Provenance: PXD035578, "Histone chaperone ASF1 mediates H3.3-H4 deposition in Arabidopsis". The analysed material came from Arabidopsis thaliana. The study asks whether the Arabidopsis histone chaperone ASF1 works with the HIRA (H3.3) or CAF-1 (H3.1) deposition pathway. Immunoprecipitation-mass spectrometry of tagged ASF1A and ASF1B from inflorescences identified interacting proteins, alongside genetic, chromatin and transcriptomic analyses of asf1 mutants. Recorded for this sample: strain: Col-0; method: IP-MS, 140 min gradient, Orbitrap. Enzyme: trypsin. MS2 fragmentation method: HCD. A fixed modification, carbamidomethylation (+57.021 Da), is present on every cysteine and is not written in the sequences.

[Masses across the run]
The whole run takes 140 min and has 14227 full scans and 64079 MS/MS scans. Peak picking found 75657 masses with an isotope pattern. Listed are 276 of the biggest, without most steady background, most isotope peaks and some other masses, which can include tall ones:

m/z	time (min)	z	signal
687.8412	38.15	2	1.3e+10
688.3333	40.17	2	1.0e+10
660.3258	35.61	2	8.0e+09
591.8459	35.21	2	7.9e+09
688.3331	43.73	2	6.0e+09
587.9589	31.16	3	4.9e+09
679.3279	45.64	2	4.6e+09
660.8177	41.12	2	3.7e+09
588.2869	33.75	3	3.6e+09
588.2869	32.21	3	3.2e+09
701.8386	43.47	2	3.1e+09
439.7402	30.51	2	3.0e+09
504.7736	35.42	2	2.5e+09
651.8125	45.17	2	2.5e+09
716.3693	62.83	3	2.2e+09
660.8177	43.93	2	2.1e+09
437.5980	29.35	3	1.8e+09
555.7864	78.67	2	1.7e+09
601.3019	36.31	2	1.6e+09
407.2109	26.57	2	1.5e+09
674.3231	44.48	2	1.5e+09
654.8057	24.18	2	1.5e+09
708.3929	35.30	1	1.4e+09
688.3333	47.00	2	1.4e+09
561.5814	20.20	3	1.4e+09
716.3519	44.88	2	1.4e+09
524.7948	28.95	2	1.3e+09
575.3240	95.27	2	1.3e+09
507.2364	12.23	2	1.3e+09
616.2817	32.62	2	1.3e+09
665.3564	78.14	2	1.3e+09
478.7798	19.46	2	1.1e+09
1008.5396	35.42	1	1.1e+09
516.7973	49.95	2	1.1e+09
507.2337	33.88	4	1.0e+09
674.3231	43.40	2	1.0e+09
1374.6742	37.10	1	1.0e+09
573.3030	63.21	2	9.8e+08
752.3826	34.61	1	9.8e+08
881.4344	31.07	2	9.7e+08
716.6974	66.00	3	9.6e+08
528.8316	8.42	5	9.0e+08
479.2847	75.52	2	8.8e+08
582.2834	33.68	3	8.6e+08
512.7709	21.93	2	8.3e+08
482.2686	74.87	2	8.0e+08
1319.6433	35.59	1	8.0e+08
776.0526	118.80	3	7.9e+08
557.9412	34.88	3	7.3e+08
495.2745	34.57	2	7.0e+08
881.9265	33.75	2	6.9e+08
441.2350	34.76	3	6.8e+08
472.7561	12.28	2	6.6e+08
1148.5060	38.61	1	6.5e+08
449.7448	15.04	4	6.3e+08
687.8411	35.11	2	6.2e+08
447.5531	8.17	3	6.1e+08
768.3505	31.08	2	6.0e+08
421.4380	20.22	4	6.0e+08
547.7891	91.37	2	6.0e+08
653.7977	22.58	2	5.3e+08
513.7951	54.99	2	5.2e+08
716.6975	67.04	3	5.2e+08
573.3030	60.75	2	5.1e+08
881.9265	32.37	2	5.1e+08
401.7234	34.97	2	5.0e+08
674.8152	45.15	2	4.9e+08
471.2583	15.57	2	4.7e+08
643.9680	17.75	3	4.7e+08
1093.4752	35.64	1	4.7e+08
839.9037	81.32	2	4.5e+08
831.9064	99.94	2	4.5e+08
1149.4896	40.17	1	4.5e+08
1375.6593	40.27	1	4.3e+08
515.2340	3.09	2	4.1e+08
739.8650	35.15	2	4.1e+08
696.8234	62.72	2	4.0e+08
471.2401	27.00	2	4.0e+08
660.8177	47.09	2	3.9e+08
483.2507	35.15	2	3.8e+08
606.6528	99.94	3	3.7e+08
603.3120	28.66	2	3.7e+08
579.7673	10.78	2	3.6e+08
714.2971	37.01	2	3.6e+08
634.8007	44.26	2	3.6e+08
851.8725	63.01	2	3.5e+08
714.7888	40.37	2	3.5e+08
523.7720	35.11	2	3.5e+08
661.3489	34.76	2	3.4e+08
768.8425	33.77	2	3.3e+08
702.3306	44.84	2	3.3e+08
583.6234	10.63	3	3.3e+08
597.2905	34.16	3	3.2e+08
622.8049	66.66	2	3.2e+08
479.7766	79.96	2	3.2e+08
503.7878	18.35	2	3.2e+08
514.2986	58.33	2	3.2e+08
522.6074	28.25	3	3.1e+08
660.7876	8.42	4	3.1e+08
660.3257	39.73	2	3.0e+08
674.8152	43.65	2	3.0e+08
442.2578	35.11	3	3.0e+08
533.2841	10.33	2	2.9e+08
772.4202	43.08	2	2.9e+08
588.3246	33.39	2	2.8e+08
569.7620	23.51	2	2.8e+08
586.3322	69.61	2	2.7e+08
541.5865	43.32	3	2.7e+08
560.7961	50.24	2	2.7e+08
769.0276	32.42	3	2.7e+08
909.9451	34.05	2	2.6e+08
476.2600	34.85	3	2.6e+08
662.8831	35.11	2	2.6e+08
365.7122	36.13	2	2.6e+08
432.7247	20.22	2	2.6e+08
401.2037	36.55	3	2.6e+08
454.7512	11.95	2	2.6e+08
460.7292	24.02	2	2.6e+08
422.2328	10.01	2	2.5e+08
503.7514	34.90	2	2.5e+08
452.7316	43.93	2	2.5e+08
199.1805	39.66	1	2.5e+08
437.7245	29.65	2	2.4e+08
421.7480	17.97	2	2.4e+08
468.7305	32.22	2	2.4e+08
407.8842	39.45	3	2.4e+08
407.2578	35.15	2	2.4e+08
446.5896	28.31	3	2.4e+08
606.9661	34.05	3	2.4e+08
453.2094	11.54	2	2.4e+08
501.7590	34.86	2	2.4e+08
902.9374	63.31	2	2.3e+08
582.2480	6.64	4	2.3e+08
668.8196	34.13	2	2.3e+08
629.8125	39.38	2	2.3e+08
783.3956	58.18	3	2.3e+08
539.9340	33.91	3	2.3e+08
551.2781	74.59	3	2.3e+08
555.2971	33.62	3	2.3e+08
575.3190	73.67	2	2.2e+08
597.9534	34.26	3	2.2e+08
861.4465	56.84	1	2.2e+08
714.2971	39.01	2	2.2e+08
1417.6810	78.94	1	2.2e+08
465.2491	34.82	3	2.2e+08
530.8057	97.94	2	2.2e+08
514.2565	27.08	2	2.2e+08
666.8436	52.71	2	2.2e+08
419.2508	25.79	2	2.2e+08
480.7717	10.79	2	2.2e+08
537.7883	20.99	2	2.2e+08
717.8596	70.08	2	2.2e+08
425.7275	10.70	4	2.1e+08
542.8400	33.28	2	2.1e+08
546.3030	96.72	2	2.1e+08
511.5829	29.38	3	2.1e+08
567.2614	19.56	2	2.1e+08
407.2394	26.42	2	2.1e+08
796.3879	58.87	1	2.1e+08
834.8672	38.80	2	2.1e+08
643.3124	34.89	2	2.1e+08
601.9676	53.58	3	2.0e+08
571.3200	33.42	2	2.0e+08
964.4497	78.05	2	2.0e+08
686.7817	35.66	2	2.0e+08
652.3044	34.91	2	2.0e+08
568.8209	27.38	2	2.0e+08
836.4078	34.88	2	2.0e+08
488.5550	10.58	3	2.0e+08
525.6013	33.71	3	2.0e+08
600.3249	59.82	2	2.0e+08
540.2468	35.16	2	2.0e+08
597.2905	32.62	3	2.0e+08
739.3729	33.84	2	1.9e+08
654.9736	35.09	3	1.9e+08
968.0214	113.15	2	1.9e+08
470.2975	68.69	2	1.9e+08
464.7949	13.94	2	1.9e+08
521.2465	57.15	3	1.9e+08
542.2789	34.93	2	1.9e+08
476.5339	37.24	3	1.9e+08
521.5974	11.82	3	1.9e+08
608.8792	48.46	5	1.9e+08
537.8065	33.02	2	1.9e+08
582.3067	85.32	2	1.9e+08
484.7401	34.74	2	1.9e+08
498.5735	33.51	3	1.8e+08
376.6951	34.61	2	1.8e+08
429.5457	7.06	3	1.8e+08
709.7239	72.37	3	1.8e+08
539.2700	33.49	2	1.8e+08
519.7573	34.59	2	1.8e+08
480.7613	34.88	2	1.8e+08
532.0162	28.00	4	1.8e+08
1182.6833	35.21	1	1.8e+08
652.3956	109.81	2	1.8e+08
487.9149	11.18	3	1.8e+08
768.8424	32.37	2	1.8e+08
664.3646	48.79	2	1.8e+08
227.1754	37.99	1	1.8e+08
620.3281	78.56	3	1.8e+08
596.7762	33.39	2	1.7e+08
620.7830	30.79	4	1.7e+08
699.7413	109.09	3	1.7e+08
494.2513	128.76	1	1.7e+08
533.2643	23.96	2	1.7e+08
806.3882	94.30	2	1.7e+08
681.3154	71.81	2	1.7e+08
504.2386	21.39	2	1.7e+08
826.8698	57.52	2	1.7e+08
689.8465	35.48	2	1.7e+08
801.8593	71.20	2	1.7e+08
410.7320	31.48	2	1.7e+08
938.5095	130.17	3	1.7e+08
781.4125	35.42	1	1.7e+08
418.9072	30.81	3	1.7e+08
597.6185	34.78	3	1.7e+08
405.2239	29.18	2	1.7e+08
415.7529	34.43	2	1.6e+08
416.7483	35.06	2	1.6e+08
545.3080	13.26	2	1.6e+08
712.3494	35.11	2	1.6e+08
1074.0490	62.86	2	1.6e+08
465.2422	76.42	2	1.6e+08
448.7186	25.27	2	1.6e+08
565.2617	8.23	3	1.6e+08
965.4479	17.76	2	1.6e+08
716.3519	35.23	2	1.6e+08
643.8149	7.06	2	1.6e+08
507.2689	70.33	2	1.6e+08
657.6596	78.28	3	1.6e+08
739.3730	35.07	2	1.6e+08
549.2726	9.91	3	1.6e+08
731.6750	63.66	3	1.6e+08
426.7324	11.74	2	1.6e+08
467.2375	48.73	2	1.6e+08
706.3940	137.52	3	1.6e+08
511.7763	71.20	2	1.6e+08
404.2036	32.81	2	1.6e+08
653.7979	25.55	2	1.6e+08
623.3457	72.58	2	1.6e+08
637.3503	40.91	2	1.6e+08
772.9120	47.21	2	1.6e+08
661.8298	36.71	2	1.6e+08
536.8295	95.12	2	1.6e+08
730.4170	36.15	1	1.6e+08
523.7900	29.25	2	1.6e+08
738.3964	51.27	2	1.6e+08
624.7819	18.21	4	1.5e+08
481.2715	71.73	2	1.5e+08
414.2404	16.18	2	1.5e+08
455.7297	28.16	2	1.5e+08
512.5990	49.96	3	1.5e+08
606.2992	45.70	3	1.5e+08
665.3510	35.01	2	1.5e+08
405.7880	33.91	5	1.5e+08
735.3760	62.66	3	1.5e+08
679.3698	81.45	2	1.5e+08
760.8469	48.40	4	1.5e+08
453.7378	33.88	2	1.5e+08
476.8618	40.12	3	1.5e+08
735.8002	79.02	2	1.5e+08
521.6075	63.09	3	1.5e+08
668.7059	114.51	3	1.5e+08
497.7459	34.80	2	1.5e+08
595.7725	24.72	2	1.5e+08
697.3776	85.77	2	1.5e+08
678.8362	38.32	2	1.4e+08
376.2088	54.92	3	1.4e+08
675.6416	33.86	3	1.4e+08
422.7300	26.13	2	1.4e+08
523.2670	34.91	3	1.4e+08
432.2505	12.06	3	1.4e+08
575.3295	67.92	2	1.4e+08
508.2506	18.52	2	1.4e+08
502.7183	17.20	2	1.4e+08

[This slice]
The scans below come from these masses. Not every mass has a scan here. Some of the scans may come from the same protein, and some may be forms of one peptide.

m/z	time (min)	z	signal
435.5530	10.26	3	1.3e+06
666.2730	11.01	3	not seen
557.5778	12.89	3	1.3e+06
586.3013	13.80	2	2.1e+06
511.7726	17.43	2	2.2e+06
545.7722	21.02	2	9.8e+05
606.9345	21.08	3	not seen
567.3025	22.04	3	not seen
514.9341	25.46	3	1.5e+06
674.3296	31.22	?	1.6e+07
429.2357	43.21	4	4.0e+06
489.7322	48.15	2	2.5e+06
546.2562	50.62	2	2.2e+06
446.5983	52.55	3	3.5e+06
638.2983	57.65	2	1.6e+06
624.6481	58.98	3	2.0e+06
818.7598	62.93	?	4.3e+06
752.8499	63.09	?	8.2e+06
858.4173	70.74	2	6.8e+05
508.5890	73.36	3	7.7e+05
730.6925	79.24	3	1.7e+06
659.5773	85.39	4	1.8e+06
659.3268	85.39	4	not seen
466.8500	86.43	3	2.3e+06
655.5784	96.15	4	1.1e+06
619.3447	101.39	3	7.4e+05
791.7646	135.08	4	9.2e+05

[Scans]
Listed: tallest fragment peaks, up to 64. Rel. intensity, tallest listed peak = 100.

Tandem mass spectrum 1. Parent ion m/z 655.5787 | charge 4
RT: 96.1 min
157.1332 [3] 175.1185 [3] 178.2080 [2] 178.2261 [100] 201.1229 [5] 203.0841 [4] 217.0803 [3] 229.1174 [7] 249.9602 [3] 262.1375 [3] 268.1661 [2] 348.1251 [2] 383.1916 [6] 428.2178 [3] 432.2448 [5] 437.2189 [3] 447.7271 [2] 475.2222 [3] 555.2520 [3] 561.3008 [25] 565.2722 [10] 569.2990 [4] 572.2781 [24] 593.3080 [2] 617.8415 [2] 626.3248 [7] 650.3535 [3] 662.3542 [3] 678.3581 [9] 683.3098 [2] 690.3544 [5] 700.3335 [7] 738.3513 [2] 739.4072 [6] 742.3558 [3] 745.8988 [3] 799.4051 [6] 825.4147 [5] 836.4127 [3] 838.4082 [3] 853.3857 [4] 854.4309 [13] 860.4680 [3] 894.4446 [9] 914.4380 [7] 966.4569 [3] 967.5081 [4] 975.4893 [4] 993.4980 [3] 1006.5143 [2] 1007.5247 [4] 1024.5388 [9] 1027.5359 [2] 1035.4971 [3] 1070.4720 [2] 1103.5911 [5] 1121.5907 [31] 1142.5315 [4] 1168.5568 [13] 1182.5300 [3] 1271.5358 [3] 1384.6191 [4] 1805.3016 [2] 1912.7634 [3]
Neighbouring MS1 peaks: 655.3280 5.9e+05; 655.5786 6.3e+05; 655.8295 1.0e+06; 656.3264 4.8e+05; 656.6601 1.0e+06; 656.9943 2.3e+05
Peak identities: y2 +DK at 262.14 | y4 +GL at 432.24 | y5 +H at 569.30 | y6 +G at 626.32 | y7 +L at 739.41 | y8 +D at 854.43 | y9 +I at 967.51 | y10 +G at 1024.54 | y11 +P at 1121.59 | y11^2+ at 561.30 | y12^2+ +L at 617.84 | b2 +ID at 229.12 | b8 at 838.41 | b9 +Q at 966.46 | b11 +SE at 1182.53 | b13 +MA at 1384.62 | y8-H2O at 836.41 | y10-H2O at 1006.51 | y10-NH3 at 1007.52 | y11-H2O at 1103.59 | b9-NH3^2+ at 475.22 | b10-H2O at 1035.50 | a2 at 201.12 | int. LPG at 268.17 | int. PGID at 383.19
Top hit: IDLSHTGNQSEMALPGIDLGHGLDK as its M+1 isotope (0.99)

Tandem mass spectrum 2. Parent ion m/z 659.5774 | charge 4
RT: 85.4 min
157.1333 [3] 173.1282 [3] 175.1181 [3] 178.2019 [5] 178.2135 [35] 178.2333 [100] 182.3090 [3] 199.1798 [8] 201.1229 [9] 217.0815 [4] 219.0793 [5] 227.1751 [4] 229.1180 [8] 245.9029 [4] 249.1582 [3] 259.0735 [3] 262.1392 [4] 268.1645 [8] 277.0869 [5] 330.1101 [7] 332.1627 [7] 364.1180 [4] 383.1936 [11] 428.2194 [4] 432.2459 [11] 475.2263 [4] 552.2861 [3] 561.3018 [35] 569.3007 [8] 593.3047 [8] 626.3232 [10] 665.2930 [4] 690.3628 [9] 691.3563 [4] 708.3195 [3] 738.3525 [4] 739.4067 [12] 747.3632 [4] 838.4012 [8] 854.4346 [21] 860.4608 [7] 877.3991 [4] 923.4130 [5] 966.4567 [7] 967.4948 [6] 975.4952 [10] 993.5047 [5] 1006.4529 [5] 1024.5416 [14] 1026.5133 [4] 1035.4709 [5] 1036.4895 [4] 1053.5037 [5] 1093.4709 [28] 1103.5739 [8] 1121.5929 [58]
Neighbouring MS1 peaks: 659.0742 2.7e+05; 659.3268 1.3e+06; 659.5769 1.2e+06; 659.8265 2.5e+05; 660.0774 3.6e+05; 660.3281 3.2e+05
Peak identities: y2 +DK at 262.14 | y4 +GL at 432.25 | y5 +H at 569.30 | y6 +G at 626.32 | y7 +L at 739.41 | y8 +D at 854.43 | y10 +GI at 1024.54 | y11 +P at 1121.59 | y11^2+ at 561.30 | b2 +ID at 229.12 | b8 at 838.40 | b9 +Q at 966.46 | b10 +S at 1053.50 | b12^2+ +EM[Oxidation] at 665.29 | y5-NH3 at 552.29 | y11-H2O at 1103.57 | b9-NH3^2+ at 475.23 | b10-H2O at 1035.47 | a2 at 201.12 | int. SE at 217.08 | int. M[Oxidation]A at 219.08 | int. EM[Oxidation]-H2O at 259.07 | int. LPG at 268.16 | int. EM[Oxidation] at 277.09 | int. M[Oxidation]AL at 332.16 | int. SEM[Oxidation] at 364.12 | int. PGID at 383.19
Top hit: IDLSHTGNQSEM[Oxidation]ALPGIDLGHGLDK as its M+1 isotope (0.99)

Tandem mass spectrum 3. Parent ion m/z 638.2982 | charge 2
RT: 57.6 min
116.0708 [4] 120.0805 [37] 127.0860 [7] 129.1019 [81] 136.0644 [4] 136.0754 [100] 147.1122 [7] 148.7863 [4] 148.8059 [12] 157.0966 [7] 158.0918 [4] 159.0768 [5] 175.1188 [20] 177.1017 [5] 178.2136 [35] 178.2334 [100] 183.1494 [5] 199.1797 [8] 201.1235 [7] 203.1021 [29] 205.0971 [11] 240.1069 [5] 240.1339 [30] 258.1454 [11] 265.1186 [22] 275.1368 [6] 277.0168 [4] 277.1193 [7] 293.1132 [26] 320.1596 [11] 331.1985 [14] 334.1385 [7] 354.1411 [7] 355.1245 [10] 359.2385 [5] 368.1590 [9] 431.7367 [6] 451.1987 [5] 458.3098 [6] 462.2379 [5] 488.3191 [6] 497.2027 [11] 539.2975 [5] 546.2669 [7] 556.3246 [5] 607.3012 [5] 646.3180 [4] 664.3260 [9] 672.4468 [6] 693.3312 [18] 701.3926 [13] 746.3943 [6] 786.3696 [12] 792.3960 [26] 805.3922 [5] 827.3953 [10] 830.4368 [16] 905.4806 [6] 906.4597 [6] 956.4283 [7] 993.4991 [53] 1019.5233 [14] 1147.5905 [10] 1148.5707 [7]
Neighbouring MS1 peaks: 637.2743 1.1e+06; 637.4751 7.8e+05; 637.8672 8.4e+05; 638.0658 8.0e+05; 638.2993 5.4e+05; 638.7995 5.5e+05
Peak identities: y2 +PS at 203.10 | y3 +K at 331.20 | y5 +FE at 607.30 | y6 +G at 664.33 | y7 +Y at 827.40 | y8 +E at 956.43 | b2 +GV at 157.10 | b3 +Y at 320.16 | y6-H2O at 646.32 | a2 at 129.10 | int. GFE at 334.14 | int. YGF at 368.16 | int. EYGF at 497.20 | Imm-F at 120.08 | Imm-Y at 136.08
Top hit: GVYEYGFEKPS (0.90)

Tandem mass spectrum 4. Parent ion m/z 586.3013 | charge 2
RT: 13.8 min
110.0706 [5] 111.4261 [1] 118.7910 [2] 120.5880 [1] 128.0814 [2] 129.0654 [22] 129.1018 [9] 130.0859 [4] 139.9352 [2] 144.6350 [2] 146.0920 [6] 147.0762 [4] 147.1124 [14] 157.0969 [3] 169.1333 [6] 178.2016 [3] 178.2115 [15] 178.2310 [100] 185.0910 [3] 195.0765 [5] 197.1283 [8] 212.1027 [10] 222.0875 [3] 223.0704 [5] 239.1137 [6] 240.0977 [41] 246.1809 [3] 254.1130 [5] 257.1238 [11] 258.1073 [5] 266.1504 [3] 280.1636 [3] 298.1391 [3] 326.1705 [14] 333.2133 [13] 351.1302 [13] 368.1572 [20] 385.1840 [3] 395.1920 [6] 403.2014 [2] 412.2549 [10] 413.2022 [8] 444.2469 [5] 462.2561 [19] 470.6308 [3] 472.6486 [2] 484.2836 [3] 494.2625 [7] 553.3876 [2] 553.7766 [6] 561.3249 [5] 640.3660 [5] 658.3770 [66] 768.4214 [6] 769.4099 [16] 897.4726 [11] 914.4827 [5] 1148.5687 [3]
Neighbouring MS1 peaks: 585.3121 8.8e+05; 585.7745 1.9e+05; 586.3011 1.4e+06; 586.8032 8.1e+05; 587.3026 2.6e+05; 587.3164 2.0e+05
Peak identities: y1 +K at 147.11 | y2 +V at 246.18 | y3 +S at 333.21 | y4 +E at 462.26 | y5 +V at 561.32 | y6 +P at 658.38 | b2 +EQ at 258.11 | y1-H2O at 129.10 | y1-NH3 at 130.09 | y4-H2O at 444.25 | y6-H2O at 640.37 | y7-H2O at 768.42 | y7-NH3 at 769.41 | y8-NH3 at 897.47 | b2-H2O at 240.10 | b3-H2O at 368.16 | int. PV-CO at 169.13 | int. PV at 197.13 | int. QQ at 257.12 | int. PVE at 326.17 | int. QQQ at 385.18 | int. PVES at 413.20
Top hit: EQQQPVESVK (0.99)

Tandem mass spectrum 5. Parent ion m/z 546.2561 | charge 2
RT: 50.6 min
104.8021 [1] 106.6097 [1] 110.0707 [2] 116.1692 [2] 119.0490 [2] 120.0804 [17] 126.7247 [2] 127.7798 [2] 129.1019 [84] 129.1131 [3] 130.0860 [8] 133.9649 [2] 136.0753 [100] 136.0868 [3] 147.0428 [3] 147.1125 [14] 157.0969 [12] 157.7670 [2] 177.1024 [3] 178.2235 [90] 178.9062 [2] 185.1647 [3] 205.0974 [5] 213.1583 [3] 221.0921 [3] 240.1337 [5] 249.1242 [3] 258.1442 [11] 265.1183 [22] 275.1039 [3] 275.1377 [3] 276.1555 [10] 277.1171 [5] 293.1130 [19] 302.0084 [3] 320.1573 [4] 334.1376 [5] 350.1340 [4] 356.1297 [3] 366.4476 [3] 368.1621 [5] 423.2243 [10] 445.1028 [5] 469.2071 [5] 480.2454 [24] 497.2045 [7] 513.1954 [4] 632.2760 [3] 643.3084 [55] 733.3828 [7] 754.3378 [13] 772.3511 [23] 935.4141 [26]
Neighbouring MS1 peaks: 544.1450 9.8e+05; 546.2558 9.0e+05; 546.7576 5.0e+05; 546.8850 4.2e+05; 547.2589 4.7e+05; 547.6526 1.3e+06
Against scan 3, this peptide measures about 184.08 Da lighter. Recurring here: that scan's b2 and b3. Moved by the same mass: that scan's y3 to 147.11 (y1 here), y5 to 423.22 (y3 here), y6 to 480.25 (y4 here), y7 to 643.31 (y5 here), y8 to 772.35 (y6 here).
Peak identities: y1 +K at 147.11 | y2 +E at 276.16 | y3 +F at 423.22 | y4 +G at 480.25 | y5 +Y at 643.31 | y6 +E at 772.35 | y7 +Y at 935.41 | b2 +GV at 157.10 | b3 +Y at 320.16 | y1-NH3 at 130.09 | y2-H2O at 258.14 | y6-H2O at 754.34 | a2 at 129.10 | int. GF-CO at 177.10 | int. GF at 205.10 | int. YG at 221.09 | int. FE-CO at 249.12 | int. YE-CO at 265.12 | int. YE-H2O at 275.10 | int. FE at 277.12 | int. YE at 293.11 | int. GFE at 334.14 | int. EYG at 350.13 | int. YGF at 368.16 | int. EYGF at 497.20 | int. YEYG at 513.20 | Imm-F at 120.08 | Imm-Y at 136.08
Top hit: GVYEYGFEK (0.99)

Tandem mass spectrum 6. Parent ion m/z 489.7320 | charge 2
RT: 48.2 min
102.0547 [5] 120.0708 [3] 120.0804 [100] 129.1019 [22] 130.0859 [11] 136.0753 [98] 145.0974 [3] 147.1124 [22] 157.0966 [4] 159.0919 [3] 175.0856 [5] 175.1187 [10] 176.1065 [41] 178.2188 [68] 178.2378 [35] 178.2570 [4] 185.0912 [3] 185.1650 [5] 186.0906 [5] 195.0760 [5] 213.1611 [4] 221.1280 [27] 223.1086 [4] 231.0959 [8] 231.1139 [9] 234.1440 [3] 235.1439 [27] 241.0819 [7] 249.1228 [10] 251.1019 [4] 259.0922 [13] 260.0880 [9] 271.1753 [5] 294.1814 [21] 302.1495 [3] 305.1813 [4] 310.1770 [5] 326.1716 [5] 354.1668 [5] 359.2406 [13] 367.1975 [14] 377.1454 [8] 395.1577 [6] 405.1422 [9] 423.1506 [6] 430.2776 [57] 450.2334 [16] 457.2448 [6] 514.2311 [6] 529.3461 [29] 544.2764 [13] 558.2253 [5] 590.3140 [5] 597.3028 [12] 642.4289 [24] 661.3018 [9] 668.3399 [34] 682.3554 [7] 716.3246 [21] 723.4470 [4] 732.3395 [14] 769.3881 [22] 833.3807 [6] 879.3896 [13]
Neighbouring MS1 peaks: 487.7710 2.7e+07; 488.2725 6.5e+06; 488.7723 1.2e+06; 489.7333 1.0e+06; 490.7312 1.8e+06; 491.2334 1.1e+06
Peak identities: y1 +K at 147.11 | y2 +F at 294.18 | y3 +Y at 457.24 | y4 +S at 544.28 | y6 +GD at 716.32 | y7 +Y at 879.39 | y1-H2O at 129.10 | y1-NH3 at 130.09 | b3-H2O at 302.15 | a2 at 235.14 | int. GDS at 260.09 | int. YGDS at 423.15 | Imm-F at 120.08 | Imm-Y at 136.08
Top hit: VYGDSYFK (0.99)
Looks chimeric with: FTAFM[Oxidation]GYK (2+), giving b2 at 249.12 | y2 at 310.18 | y3 at 367.20 | y4 at 514.23 | y5 at 661.30 | y6 at 732.34 | y7 at 833.38

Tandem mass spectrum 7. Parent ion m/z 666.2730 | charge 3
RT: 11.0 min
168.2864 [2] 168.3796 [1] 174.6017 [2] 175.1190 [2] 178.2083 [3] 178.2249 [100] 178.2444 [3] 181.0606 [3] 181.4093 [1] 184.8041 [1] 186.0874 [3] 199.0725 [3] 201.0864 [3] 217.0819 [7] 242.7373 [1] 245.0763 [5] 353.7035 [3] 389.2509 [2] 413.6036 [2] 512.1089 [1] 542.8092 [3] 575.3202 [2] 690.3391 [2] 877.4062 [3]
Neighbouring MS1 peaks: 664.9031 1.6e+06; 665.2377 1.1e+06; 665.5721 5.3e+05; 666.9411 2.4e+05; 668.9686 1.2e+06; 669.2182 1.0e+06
Peak identities: no ion series assigned
Top hit: no confident match

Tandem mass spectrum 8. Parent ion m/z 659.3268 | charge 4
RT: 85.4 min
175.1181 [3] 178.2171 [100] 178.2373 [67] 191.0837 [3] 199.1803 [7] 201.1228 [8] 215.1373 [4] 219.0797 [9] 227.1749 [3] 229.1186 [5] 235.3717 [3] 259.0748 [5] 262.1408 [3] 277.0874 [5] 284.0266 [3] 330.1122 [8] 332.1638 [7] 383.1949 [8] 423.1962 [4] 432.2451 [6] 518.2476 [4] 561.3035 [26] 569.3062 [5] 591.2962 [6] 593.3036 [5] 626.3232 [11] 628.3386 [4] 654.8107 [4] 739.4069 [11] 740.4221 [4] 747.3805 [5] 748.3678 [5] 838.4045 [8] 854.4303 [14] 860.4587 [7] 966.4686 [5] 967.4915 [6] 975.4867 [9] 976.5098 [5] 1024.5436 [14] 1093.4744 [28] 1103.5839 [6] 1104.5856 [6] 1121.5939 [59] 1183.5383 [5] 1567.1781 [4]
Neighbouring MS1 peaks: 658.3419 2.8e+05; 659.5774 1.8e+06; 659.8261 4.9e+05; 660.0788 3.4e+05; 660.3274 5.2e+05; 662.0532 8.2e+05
Peak identities: y2 +DK at 262.14 | y4 +GL at 432.25 | y5 +H at 569.31 | y6 +G at 626.32 | y7 +L at 739.41 | y8 +D at 854.43 | y10 +GI at 1024.54 | y11 +P at 1121.59 | y11^2+ at 561.30 | b2 +ID at 229.12 | b8 at 838.40 | b9 +Q at 966.47 | y11-H2O at 1103.58 | y11-NH3 at 1104.59 | y19-H2O^2+ at 975.49 | b10-H2O^2+ at 518.25 | a2 at 201.12 | precursor-H2O^4+ at 654.81 | int. M[Oxidation]AL at 332.16 | int. PGID at 383.19 | int. DLGH at 423.20
Top hit: IDLSHTGNQSEM[Oxidation]ALPGIDLGHGLDK (0.90)

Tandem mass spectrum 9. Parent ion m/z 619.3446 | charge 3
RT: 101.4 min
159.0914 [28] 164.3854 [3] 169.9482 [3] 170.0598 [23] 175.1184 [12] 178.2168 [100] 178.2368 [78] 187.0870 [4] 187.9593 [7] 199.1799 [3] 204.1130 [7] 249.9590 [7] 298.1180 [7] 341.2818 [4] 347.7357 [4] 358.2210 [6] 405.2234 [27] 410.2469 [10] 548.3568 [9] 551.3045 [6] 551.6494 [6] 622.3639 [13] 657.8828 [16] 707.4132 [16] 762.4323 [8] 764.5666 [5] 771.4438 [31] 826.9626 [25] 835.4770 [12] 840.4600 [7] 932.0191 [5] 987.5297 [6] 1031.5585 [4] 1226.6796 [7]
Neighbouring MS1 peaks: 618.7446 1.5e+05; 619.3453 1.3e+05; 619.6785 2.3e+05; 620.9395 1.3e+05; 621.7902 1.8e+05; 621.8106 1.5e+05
Peak identities: y1 +R at 175.12 | y4 +LFI at 548.36 | y6^2+ +RD at 410.25 | y10^2+ at 622.36 | y11^2+ +A at 657.88 | y12^2+ +V at 707.41 | y13^2+ +Q at 771.44 | y14^2+ +Q at 835.48 | y13-H2O^2+ at 762.43 | y14-NH3^2+ at 826.96 | b2-NH3 at 298.12 | Imm-W at 159.09
Top hit: WQQVAPVIDRDLFIR (0.99)

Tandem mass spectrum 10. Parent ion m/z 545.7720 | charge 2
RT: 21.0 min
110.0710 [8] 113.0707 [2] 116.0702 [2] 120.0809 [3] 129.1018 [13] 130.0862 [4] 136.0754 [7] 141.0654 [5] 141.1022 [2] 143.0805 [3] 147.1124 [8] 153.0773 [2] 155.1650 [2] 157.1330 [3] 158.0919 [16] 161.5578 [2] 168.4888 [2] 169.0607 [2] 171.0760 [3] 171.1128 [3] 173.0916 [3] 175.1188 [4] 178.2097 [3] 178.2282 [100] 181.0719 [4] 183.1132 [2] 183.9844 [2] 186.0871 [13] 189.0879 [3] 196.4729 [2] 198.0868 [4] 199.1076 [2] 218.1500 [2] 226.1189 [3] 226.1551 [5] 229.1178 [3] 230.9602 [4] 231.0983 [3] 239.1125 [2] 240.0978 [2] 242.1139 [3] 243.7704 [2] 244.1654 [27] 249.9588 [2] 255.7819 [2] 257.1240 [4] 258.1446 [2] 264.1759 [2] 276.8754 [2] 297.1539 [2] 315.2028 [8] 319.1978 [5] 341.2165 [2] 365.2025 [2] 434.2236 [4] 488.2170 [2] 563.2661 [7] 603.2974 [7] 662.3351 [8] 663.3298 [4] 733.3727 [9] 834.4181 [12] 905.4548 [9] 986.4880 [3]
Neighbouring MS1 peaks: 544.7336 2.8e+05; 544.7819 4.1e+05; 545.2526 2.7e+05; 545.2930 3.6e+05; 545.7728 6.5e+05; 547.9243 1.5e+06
Peak identities: y1 +K at 147.11 | y2 +A at 218.15 | y3 +T at 319.20 | y4 +D at 434.22 | y5 +E at 563.27 | y6 +V at 662.34 | y7 +A at 733.37 | y8 +T at 834.42 | y9 +A at 905.45 | b2 +NA at 186.09 | b3 +A at 257.12 | y1-H2O at 129.10 | y1-NH3 at 130.09 | b2-NH3 at 169.06 | b3-H2O at 239.11 | b3-NH3 at 240.10 | a2 at 158.09
Top hit: NAATAVEDTAK (0.99)

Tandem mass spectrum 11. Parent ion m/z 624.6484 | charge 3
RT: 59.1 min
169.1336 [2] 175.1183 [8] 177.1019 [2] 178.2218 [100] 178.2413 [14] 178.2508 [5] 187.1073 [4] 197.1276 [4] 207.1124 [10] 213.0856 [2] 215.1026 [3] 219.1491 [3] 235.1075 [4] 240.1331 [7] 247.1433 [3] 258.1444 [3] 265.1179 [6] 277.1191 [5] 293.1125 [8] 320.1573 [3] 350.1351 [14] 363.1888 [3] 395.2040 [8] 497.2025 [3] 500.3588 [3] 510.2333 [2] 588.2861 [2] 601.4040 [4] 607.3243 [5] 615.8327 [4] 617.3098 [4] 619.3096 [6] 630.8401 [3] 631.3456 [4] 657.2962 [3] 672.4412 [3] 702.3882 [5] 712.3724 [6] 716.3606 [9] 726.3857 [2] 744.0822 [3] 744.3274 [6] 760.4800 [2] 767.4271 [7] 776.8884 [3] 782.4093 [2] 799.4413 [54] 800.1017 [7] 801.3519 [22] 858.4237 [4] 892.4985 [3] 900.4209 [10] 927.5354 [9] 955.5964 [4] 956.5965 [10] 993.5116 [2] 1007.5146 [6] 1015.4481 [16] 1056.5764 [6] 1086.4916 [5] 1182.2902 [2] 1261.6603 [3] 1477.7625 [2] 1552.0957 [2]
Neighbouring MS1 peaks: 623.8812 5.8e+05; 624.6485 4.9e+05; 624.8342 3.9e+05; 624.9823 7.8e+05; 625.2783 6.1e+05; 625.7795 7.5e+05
Compared with scan 3, this peptide measures about 596.34 Da heavier. Recurring here: scan 3's b3. Shifted by that mass: that scan's y2 to 799.44 (y7 here), y3 to 927.54 (y8 here).
Peak identities: y1 +R at 175.12 | y6 at 702.39 | y7 +P at 799.44 | y8 +K at 927.54 | y9 +E at 1056.58 | y11^2+ +GF at 630.84 | y12^2+ +Y at 712.37 | y13^2+ +E at 776.89 | y14^2+ +Y at 858.42 | b3 +GVY at 320.16 | y7-NH3 at 782.41 | int. EYG at 350.14 | int. EYGF at 497.20 | y11^2+ M+1 at 631.35
Top hit: GVYEYGFEKPSAIQQR (0.99)

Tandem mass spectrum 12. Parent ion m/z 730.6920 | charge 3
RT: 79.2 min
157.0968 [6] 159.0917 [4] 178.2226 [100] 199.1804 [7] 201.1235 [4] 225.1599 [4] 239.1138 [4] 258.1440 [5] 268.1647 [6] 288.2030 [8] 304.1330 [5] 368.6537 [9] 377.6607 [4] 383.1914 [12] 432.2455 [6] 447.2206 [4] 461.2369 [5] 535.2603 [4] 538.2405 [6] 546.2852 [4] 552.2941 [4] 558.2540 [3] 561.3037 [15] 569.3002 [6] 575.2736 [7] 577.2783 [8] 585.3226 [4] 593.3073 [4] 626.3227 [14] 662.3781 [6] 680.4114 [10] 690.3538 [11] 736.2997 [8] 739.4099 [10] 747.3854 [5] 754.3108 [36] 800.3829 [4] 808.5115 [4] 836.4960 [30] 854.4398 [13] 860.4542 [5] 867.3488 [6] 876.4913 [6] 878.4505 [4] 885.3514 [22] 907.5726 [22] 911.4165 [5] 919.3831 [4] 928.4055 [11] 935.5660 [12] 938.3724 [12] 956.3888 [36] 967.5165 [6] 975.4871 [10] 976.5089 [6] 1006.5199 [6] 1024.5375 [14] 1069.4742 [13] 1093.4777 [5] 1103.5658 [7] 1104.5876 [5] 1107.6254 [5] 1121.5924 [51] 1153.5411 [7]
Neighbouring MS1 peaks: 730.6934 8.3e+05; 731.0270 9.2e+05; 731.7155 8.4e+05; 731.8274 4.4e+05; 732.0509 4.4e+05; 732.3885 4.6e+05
Compared with scan 8, this peptide measures about 444.22 Da lighter. Shared peaks include scan 8's y4, y5, y6, y7, y8, y10, y11 and y11^2+.
Peak identities: y4 at 432.25 | y5 +H at 569.30 | y6 +G at 626.32 | y7 +L at 739.41 | y8 +D at 854.44 | y9 +I at 967.52 | y10 +G at 1024.54 | y11 +P at 1121.59 | y11^2+ at 561.30 | b2 +HT at 239.11 | b5 +GNQ at 538.24 | b7 +SE at 754.31 | b7^2+ at 377.66 | b8 +M at 885.35 | b9 +A at 956.39 | b10 +L at 1069.47 | y10-H2O at 1006.52 | y11-H2O at 1103.57 | y11-NH3 at 1104.59 | y11-H2O^2+ at 552.29 | b6-H2O^2+ at 304.13 | b7-H2O at 736.30 | b7-H2O^2+ at 368.65 | b8-H2O at 867.35 | b9-H2O at 938.37 | int. LPG at 268.16 | int. PGID at 383.19
Top hit: HTGNQSEMALPGIDLGHGLDK (0.99)

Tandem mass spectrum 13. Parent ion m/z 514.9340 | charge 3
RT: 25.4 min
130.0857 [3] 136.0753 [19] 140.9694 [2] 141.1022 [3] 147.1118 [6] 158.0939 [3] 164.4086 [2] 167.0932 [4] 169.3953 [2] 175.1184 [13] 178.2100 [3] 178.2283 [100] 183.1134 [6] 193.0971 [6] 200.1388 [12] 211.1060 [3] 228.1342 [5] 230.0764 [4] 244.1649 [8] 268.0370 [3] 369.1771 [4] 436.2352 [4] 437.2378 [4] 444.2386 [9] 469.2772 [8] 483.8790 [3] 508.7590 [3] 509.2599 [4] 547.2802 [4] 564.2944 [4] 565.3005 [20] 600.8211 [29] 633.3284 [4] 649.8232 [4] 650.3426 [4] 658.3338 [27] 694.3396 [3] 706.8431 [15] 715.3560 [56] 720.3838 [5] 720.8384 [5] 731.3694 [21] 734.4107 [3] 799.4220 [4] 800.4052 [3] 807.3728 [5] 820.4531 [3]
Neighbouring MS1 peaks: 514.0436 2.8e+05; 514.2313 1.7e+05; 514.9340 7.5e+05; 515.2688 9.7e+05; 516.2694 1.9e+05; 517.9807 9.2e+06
Peak identities: y1 +R at 175.12 | y5 at 547.28 | y7 +PS at 731.37 | y8^2+ +R at 444.24 | y9^2+ +E at 508.76 | y10^2+ +L at 565.30 | y11^2+ +A at 600.82 | y12^2+ +D at 658.33 | y13^2+ +N at 715.36 | b2 +IN at 228.13 | y1-NH3 at 158.09 | y12-NH3^2+ at 649.82 | y13-NH3^2+ at 706.84 | b2-NH3 at 211.11 | a2 at 200.14 | precursor-NH3^3+ at 509.26 | int. ND at 230.08 | int. PSPS at 369.18
Top hit: INDALERPSPSTSR (0.99)

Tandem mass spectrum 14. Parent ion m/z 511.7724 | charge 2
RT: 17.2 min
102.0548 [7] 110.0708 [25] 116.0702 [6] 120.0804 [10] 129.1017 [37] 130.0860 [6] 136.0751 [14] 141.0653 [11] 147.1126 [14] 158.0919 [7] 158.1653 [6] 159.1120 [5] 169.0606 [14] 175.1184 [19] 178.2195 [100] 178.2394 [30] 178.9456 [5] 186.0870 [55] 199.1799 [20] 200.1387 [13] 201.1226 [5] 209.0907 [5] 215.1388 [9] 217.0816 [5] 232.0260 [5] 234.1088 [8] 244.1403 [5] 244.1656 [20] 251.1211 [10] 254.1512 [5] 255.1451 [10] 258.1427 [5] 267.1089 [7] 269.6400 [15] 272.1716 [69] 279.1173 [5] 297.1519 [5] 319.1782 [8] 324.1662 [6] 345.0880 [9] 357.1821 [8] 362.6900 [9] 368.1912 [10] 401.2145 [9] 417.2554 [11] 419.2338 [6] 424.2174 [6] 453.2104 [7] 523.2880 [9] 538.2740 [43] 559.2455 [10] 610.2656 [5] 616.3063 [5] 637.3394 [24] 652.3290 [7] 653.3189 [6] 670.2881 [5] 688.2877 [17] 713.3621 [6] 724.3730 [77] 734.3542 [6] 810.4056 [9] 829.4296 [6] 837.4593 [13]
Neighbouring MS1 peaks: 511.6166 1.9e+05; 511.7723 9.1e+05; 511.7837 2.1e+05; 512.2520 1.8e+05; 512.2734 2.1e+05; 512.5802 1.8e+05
Peak identities: y1 +R at 175.12 | y2 +P at 272.17 | y3 +E at 401.21 | y4 +H at 538.27 | y4^2+ at 269.64 | y5 +V at 637.34 | y5^2+ at 319.18 | b2 +KA at 200.14 | y1-NH3 at 158.09 | y2-NH3 at 255.15 | b3-NH3 at 254.15 | b4-H2O at 368.19 | b7-NH3 at 734.35 | Imm-E at 102.05 | Imm-H at 110.07
Top hit: KAADVHEPR (0.99)

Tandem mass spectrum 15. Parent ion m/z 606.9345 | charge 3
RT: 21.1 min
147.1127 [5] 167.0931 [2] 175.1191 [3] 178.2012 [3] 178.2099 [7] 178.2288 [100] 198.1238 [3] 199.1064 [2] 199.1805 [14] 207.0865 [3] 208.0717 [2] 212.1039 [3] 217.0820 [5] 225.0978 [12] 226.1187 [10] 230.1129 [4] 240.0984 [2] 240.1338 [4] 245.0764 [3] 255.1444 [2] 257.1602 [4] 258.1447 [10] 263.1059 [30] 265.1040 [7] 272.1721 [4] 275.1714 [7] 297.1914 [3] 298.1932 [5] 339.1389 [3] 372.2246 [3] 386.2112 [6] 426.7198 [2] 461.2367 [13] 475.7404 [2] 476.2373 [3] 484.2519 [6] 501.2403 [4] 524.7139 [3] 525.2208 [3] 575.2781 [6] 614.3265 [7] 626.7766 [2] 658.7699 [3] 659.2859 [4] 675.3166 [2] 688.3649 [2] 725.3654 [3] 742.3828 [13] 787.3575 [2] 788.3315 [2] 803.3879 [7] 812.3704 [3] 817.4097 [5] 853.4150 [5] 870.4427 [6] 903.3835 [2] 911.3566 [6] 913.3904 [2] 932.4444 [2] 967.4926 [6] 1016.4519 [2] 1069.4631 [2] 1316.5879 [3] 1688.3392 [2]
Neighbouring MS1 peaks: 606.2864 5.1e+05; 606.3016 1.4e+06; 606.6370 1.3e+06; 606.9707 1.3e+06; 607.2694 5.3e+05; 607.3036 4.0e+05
Peak identities: y1 +K at 147.11 | y2 +Q at 275.17 | y3 +P at 372.22 | y6 +GDM at 675.32 | y7 +H at 812.37 | b2 +SH at 225.10 | b3 +N at 339.14 | b12^2+ at 658.77 | y2-H2O at 257.16 | y2-NH3 at 258.14 | b2-H2O at 207.09
Top hit: SHNFTVSSM[Oxidation]HGDMPQK (0.90)
Looks chimeric with: DEPQQLDNPR (2+), giving y1 at 175.12 | b2 at 245.08 | y2 at 272.17 | y4 at 501.24 | y5 at 614.33 | y6 at 742.38 | y7 at 870.44 | y8 at 967.49

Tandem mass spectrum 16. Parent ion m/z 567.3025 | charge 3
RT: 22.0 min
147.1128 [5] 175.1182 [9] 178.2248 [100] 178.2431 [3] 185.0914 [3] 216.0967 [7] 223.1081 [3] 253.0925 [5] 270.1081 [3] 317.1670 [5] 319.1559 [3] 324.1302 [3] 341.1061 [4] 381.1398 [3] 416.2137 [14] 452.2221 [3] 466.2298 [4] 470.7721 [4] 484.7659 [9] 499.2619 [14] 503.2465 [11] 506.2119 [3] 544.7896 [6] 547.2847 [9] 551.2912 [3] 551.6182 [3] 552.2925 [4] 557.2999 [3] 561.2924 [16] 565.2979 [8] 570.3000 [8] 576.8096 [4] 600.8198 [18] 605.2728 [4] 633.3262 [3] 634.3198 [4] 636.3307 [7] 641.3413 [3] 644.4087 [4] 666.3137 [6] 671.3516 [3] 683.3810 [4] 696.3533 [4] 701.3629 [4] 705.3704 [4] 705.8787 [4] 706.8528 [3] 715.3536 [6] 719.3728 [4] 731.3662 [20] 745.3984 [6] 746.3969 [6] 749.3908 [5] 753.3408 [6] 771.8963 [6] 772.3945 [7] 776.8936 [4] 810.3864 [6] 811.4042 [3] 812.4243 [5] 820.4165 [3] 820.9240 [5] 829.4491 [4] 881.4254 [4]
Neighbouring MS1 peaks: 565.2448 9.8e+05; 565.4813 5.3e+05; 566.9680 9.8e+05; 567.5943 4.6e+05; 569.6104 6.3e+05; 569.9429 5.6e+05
Peak identities: y1 +R at 175.12 | y5 at 547.28 | y6 +S at 634.32 | y7 +P at 731.37 | y10^2+ +LER at 565.30 | y11^2+ +A at 600.82 | y13^2+ +ND at 715.35 | y14^2+ +I at 771.90 | b4 at 499.26 | b5 +A at 570.30 | b6 +L at 683.38 | b7 +E at 812.42 | b8^2+ +R at 484.77 | b10^2+ +PS at 576.81 | b13^2+ +PST at 719.37 | b5-H2O at 552.29 | precursor-NH3^3+ at 561.29 | y14^2+ M+1 at 772.39
Top hit: RINDALERPSPSTSR as its M+1 isotope (0.99)

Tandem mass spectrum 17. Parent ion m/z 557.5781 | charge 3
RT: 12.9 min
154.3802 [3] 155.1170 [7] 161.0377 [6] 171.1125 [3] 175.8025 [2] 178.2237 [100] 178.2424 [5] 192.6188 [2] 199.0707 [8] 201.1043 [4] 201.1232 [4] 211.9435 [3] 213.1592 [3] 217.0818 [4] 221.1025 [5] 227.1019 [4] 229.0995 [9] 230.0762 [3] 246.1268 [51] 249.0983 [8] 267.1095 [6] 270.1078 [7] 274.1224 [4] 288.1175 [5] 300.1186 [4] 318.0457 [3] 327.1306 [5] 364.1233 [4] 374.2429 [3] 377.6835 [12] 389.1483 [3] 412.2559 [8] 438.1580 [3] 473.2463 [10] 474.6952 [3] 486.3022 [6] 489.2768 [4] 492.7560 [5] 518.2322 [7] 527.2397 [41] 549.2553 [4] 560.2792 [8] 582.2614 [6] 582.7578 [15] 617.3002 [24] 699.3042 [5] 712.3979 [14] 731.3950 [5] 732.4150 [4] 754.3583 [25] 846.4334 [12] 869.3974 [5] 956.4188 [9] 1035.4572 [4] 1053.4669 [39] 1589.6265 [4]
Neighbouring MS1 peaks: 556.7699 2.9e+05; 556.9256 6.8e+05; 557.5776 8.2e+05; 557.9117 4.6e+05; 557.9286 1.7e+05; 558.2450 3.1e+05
Peak identities: y4 at 473.25 | y5 +S at 560.28 | y6 +G at 617.30 | y7 +H at 754.36 | y7^2+ at 377.68 | y9 +SD at 956.42 | y10 +P at 1053.47 | y10^2+ at 527.24 | y13^2+ +DTQ at 699.30 | b2 +CL at 274.12 | b3 +D at 389.15 | y10-H2O at 1035.46 | y10-H2O^2+ at 518.23 | y11-H2O^2+ at 582.26 | y11-NH3^2+ at 582.76 | a2 at 246.13 | int. DT-H2O at 199.07 | int. DT at 217.08 | int. PSD at 300.12
Top hit: CLDTQPSDHGSPNSR (0.99)

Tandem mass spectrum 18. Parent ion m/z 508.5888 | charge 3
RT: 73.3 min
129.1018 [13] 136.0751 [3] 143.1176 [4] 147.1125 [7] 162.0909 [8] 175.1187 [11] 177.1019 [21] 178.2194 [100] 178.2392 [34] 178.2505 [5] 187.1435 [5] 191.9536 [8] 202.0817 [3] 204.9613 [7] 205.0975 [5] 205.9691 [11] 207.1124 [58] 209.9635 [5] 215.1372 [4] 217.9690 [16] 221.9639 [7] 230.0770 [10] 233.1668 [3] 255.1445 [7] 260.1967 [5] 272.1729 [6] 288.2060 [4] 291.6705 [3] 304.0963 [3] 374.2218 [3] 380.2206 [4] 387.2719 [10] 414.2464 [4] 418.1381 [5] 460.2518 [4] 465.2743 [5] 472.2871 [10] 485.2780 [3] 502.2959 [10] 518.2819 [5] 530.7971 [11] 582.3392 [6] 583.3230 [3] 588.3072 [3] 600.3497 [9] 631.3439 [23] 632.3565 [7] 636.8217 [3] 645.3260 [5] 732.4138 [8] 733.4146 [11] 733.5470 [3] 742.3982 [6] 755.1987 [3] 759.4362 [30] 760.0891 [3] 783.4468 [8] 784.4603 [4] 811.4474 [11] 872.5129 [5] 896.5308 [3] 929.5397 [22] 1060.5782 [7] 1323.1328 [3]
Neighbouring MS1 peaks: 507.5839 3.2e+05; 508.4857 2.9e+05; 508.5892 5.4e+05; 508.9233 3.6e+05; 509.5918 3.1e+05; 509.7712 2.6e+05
Peak identities: y1 +R at 175.12 | y2 +L at 288.21 | y3 +V at 387.27 | y4 +D at 502.30 | y5 +E at 631.34 | y6 +K at 759.44 | y6^2+ at 380.22 | y7 +I at 872.51 | y8 +G at 929.54 | y8^2+ at 465.27 | y9 +M at 1060.58 | y9^2+ at 530.80 | y10^2+ +D at 588.31 | y11^2+ +N at 645.33 | y4-NH3 at 485.28 | y6-NH3 at 742.40 | y11-NH3^2+ at 636.82 | a2 at 207.11 | int. DMG at 304.10 | int. NDMG at 418.14
Top hit: SFNDMGIKEDVLR (0.99)

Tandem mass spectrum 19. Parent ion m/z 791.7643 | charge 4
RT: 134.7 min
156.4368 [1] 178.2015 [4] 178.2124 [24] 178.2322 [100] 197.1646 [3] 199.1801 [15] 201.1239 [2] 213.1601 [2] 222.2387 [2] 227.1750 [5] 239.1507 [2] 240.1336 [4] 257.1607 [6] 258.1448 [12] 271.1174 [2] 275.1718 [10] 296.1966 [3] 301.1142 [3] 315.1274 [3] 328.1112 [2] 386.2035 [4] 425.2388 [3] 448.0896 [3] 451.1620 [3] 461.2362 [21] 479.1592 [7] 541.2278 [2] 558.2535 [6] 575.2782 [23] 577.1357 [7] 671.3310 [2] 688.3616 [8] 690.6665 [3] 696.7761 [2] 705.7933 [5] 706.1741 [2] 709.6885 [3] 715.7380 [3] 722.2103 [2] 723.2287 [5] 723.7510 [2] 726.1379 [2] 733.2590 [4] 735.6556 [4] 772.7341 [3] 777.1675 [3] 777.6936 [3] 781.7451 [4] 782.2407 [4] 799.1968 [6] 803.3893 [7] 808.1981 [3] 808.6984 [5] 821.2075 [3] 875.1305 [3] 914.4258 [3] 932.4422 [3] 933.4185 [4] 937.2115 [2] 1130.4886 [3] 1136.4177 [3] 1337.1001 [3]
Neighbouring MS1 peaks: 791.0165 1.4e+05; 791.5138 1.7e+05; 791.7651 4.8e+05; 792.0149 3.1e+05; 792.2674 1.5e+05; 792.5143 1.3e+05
Peak identities: no ion series assigned
Top hit: no confident match

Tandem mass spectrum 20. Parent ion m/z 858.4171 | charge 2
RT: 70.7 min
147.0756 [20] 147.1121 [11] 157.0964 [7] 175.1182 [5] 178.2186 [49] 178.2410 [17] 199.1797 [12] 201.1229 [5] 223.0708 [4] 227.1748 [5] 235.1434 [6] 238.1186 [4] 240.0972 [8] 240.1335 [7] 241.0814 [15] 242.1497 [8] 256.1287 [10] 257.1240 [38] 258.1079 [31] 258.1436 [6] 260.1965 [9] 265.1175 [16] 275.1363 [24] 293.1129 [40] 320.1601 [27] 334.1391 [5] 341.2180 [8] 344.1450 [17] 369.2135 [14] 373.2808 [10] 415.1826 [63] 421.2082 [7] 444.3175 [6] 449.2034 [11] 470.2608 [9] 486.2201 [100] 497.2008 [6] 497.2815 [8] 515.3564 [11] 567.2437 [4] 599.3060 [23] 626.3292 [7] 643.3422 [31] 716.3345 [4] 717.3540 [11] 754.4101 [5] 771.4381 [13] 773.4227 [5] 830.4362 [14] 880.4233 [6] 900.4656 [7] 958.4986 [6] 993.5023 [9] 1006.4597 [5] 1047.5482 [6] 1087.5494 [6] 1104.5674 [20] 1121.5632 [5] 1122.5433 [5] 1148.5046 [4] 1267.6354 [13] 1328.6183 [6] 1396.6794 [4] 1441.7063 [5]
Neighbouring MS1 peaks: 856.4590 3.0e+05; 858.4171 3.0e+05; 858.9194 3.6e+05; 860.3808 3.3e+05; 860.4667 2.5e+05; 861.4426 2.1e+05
Relative to scan 11, the neutral mass is about 156.10 Da lighter. The peaks in common include scan 11's b3. Moved by the same mass: that scan's y7 to 643.34 (y6 here), y8 to 771.44 (y7 here).
Peak identities: y1 +Q at 147.08 | y2 +Q at 275.14 | y6 at 643.34 | y7 +K at 771.44 | y9 +FE at 1047.55 | y10 +G at 1104.57 | y11 +Y at 1267.64 | y12 +E at 1396.68 | b2 +GV at 157.10 | b3 +Y at 320.16 | b4 +E at 449.20 | b12 at 1328.62 | b13 +I at 1441.71 | y2-H2O at 257.12 | y2-NH3 at 258.11 | y7-NH3 at 754.41 | y10-NH3 at 1087.55 | a4 at 421.21 | int. PSA-H2O at 238.12 | int. PSA at 256.13 | int. GFE at 334.14 | int. PSAI at 369.21 | int. EYGF at 497.20
Top hit: GVYEYGFEKPSAIQQ (0.99)

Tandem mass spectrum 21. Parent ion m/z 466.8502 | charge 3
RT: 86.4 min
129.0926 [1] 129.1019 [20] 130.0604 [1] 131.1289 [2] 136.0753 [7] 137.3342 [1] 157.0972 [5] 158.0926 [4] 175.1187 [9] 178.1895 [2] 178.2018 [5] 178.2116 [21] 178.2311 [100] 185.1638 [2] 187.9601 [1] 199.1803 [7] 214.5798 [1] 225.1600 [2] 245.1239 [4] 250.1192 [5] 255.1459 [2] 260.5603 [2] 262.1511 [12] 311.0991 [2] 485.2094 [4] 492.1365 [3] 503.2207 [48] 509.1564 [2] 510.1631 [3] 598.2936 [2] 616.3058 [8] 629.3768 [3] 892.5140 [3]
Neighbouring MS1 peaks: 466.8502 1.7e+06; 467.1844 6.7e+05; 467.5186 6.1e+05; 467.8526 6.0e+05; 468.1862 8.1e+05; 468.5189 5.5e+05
Peak identities: no ion series assigned
Top hit: no reliable match

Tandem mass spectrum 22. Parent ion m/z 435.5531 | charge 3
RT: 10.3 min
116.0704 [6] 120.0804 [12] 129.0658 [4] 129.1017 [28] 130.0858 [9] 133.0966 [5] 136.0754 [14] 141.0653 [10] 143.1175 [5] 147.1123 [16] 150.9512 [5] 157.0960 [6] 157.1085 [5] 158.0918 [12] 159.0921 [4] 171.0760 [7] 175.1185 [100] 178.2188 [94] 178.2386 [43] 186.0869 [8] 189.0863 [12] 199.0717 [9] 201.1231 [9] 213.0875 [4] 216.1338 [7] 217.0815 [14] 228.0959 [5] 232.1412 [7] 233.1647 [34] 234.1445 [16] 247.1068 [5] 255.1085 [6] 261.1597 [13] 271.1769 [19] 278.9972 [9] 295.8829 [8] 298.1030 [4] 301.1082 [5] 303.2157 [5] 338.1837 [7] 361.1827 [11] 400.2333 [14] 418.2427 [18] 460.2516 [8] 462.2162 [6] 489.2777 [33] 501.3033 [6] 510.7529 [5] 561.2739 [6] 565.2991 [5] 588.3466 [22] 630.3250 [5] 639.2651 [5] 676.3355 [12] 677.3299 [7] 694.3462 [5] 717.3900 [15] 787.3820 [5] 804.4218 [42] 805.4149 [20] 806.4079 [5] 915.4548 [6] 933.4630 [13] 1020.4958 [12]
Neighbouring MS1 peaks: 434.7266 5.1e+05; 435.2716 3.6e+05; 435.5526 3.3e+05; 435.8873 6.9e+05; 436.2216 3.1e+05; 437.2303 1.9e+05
Peak identities: y1 +K at 147.11 | y2 +R at 303.22 | y4 +GE at 489.28 | y5 +V at 588.35 | y6 +E at 717.39 | y7 +S at 804.42 | y8 +E at 933.46 | y9 +S at 1020.50 | y9^2+ at 510.75 | b2 +VG at 157.10 | y1-NH3 at 130.09 | y8-H2O at 915.45 | a2 at 129.10 | int. GGA at 186.09
Top hit: VGGASESEVGERK (0.99)

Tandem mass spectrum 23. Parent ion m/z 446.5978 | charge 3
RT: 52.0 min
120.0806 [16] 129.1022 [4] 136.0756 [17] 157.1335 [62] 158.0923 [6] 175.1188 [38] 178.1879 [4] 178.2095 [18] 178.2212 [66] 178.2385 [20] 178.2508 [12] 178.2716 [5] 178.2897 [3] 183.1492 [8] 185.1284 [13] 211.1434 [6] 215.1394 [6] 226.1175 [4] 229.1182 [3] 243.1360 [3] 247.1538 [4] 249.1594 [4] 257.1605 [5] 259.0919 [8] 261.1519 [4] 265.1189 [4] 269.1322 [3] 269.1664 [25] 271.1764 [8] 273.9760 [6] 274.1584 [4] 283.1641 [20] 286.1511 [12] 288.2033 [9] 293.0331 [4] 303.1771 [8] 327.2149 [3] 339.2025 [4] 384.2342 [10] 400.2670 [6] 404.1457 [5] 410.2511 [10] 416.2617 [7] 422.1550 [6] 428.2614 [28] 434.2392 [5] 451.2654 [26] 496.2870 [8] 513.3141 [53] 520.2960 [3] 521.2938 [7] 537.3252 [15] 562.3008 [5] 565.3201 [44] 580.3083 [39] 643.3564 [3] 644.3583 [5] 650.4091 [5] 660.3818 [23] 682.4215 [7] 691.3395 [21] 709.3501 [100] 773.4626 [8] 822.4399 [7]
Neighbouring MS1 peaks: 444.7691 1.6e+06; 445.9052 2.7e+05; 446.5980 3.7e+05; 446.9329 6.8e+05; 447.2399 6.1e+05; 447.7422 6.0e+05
Peak identities: y1 +R at 175.12 | y2 +Q at 303.18 | y3 +I at 416.26 | y4 +P at 513.31 | y4^2+ at 257.16 | y5 +F at 660.38 | y6 +L at 773.46 | b3 +RGI at 327.21 | b4 +T at 428.26 | b5 +H at 565.32 | b5^2+ at 283.16 | y1-NH3 at 158.09 | y2-NH3 at 286.15 | y4-NH3 at 496.29 | y5-NH3 at 643.36 | b4-H2O at 410.25 | b5-H2O^2+ at 274.16 | a4 at 400.27 | a5 at 537.33 | int. PIQ at 339.20 | Imm-F at 120.08
Top hit: RGITHLFPIQR (0.99)

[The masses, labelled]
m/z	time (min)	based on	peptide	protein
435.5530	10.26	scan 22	VGGASESEVGERK	At3g13860
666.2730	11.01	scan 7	unknown	-
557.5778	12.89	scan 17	CLDTQPSDHGSPNSR	At2g34810
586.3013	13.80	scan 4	EQQQPVESVK	UBA1B
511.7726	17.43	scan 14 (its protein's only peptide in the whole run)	KAADVHEPR	PCHL (rests on one peptide)
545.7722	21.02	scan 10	NAATAVEDTAK	At3g07850
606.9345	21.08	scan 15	SHNFTVSSM[Oxidation]HGDMPQK	EIF4A3
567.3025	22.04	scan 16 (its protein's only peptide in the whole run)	RINDALERPSPSTSR as its M+1 isotope	CKB1 (rests on one peptide)
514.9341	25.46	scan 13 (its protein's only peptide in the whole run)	INDALERPSPSTSR	CKB1 (rests on one peptide)
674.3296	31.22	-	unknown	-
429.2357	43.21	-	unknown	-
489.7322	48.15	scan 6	VYGDSYFK	At2g34810
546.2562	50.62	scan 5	GVYEYGFEK	EIF4A3
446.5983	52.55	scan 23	RGITHLFPIQR	RH3
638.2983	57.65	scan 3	GVYEYGFEKPS	EIF4A3
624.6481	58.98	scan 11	GVYEYGFEKPSAIQQR	EIF4A3
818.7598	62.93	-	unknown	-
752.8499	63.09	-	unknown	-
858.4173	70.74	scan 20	GVYEYGFEKPSAIQQ	EIF4A3
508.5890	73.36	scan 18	SFNDMGIKEDVLR	EIF4A3
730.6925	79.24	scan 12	HTGNQSEMALPGIDLGHGLDK	UBA1B
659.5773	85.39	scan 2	IDLSHTGNQSEM[Oxidation]ALPGIDLGHGLDK as its M+1 isotope	UBA1B
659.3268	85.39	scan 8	IDLSHTGNQSEM[Oxidation]ALPGIDLGHGLDK	UBA1B
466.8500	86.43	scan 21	unknown	-
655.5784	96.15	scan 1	IDLSHTGNQSEMALPGIDLGHGLDK as its M+1 isotope	UBA1B
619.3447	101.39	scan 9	WQQVAPVIDRDLFIR	At2g34810
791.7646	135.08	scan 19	unknown	-

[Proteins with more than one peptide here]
- Scans 1, 2, 4, 8 and 12: 3 peptides of UBP1-associated proteins 1B (UBA1B, Q9SHZ5). These scans cover residues 248-282 of its 382 residues.
- Scans 3, 5, 11, 15, 18 and 20: 6 peptides of Eukaryotic initiation factor 4A-III homolog (EIF4A3, Q94A52). These scans cover residues 36-64 and 296-311 of its 408 residues.
- Scans 6, 9 and 17: 3 peptides of Berberine bridge enzyme-like 16 (At2g34810, O64745). These scans cover residues 38-52, 278-292 and 504-511 of its 540 residues.
- Scans 13 and 16: 2 peptides of Casein kinase II subunit beta-1 (CKB1, P40228). These scans cover residues 19-33 of its 287 residues.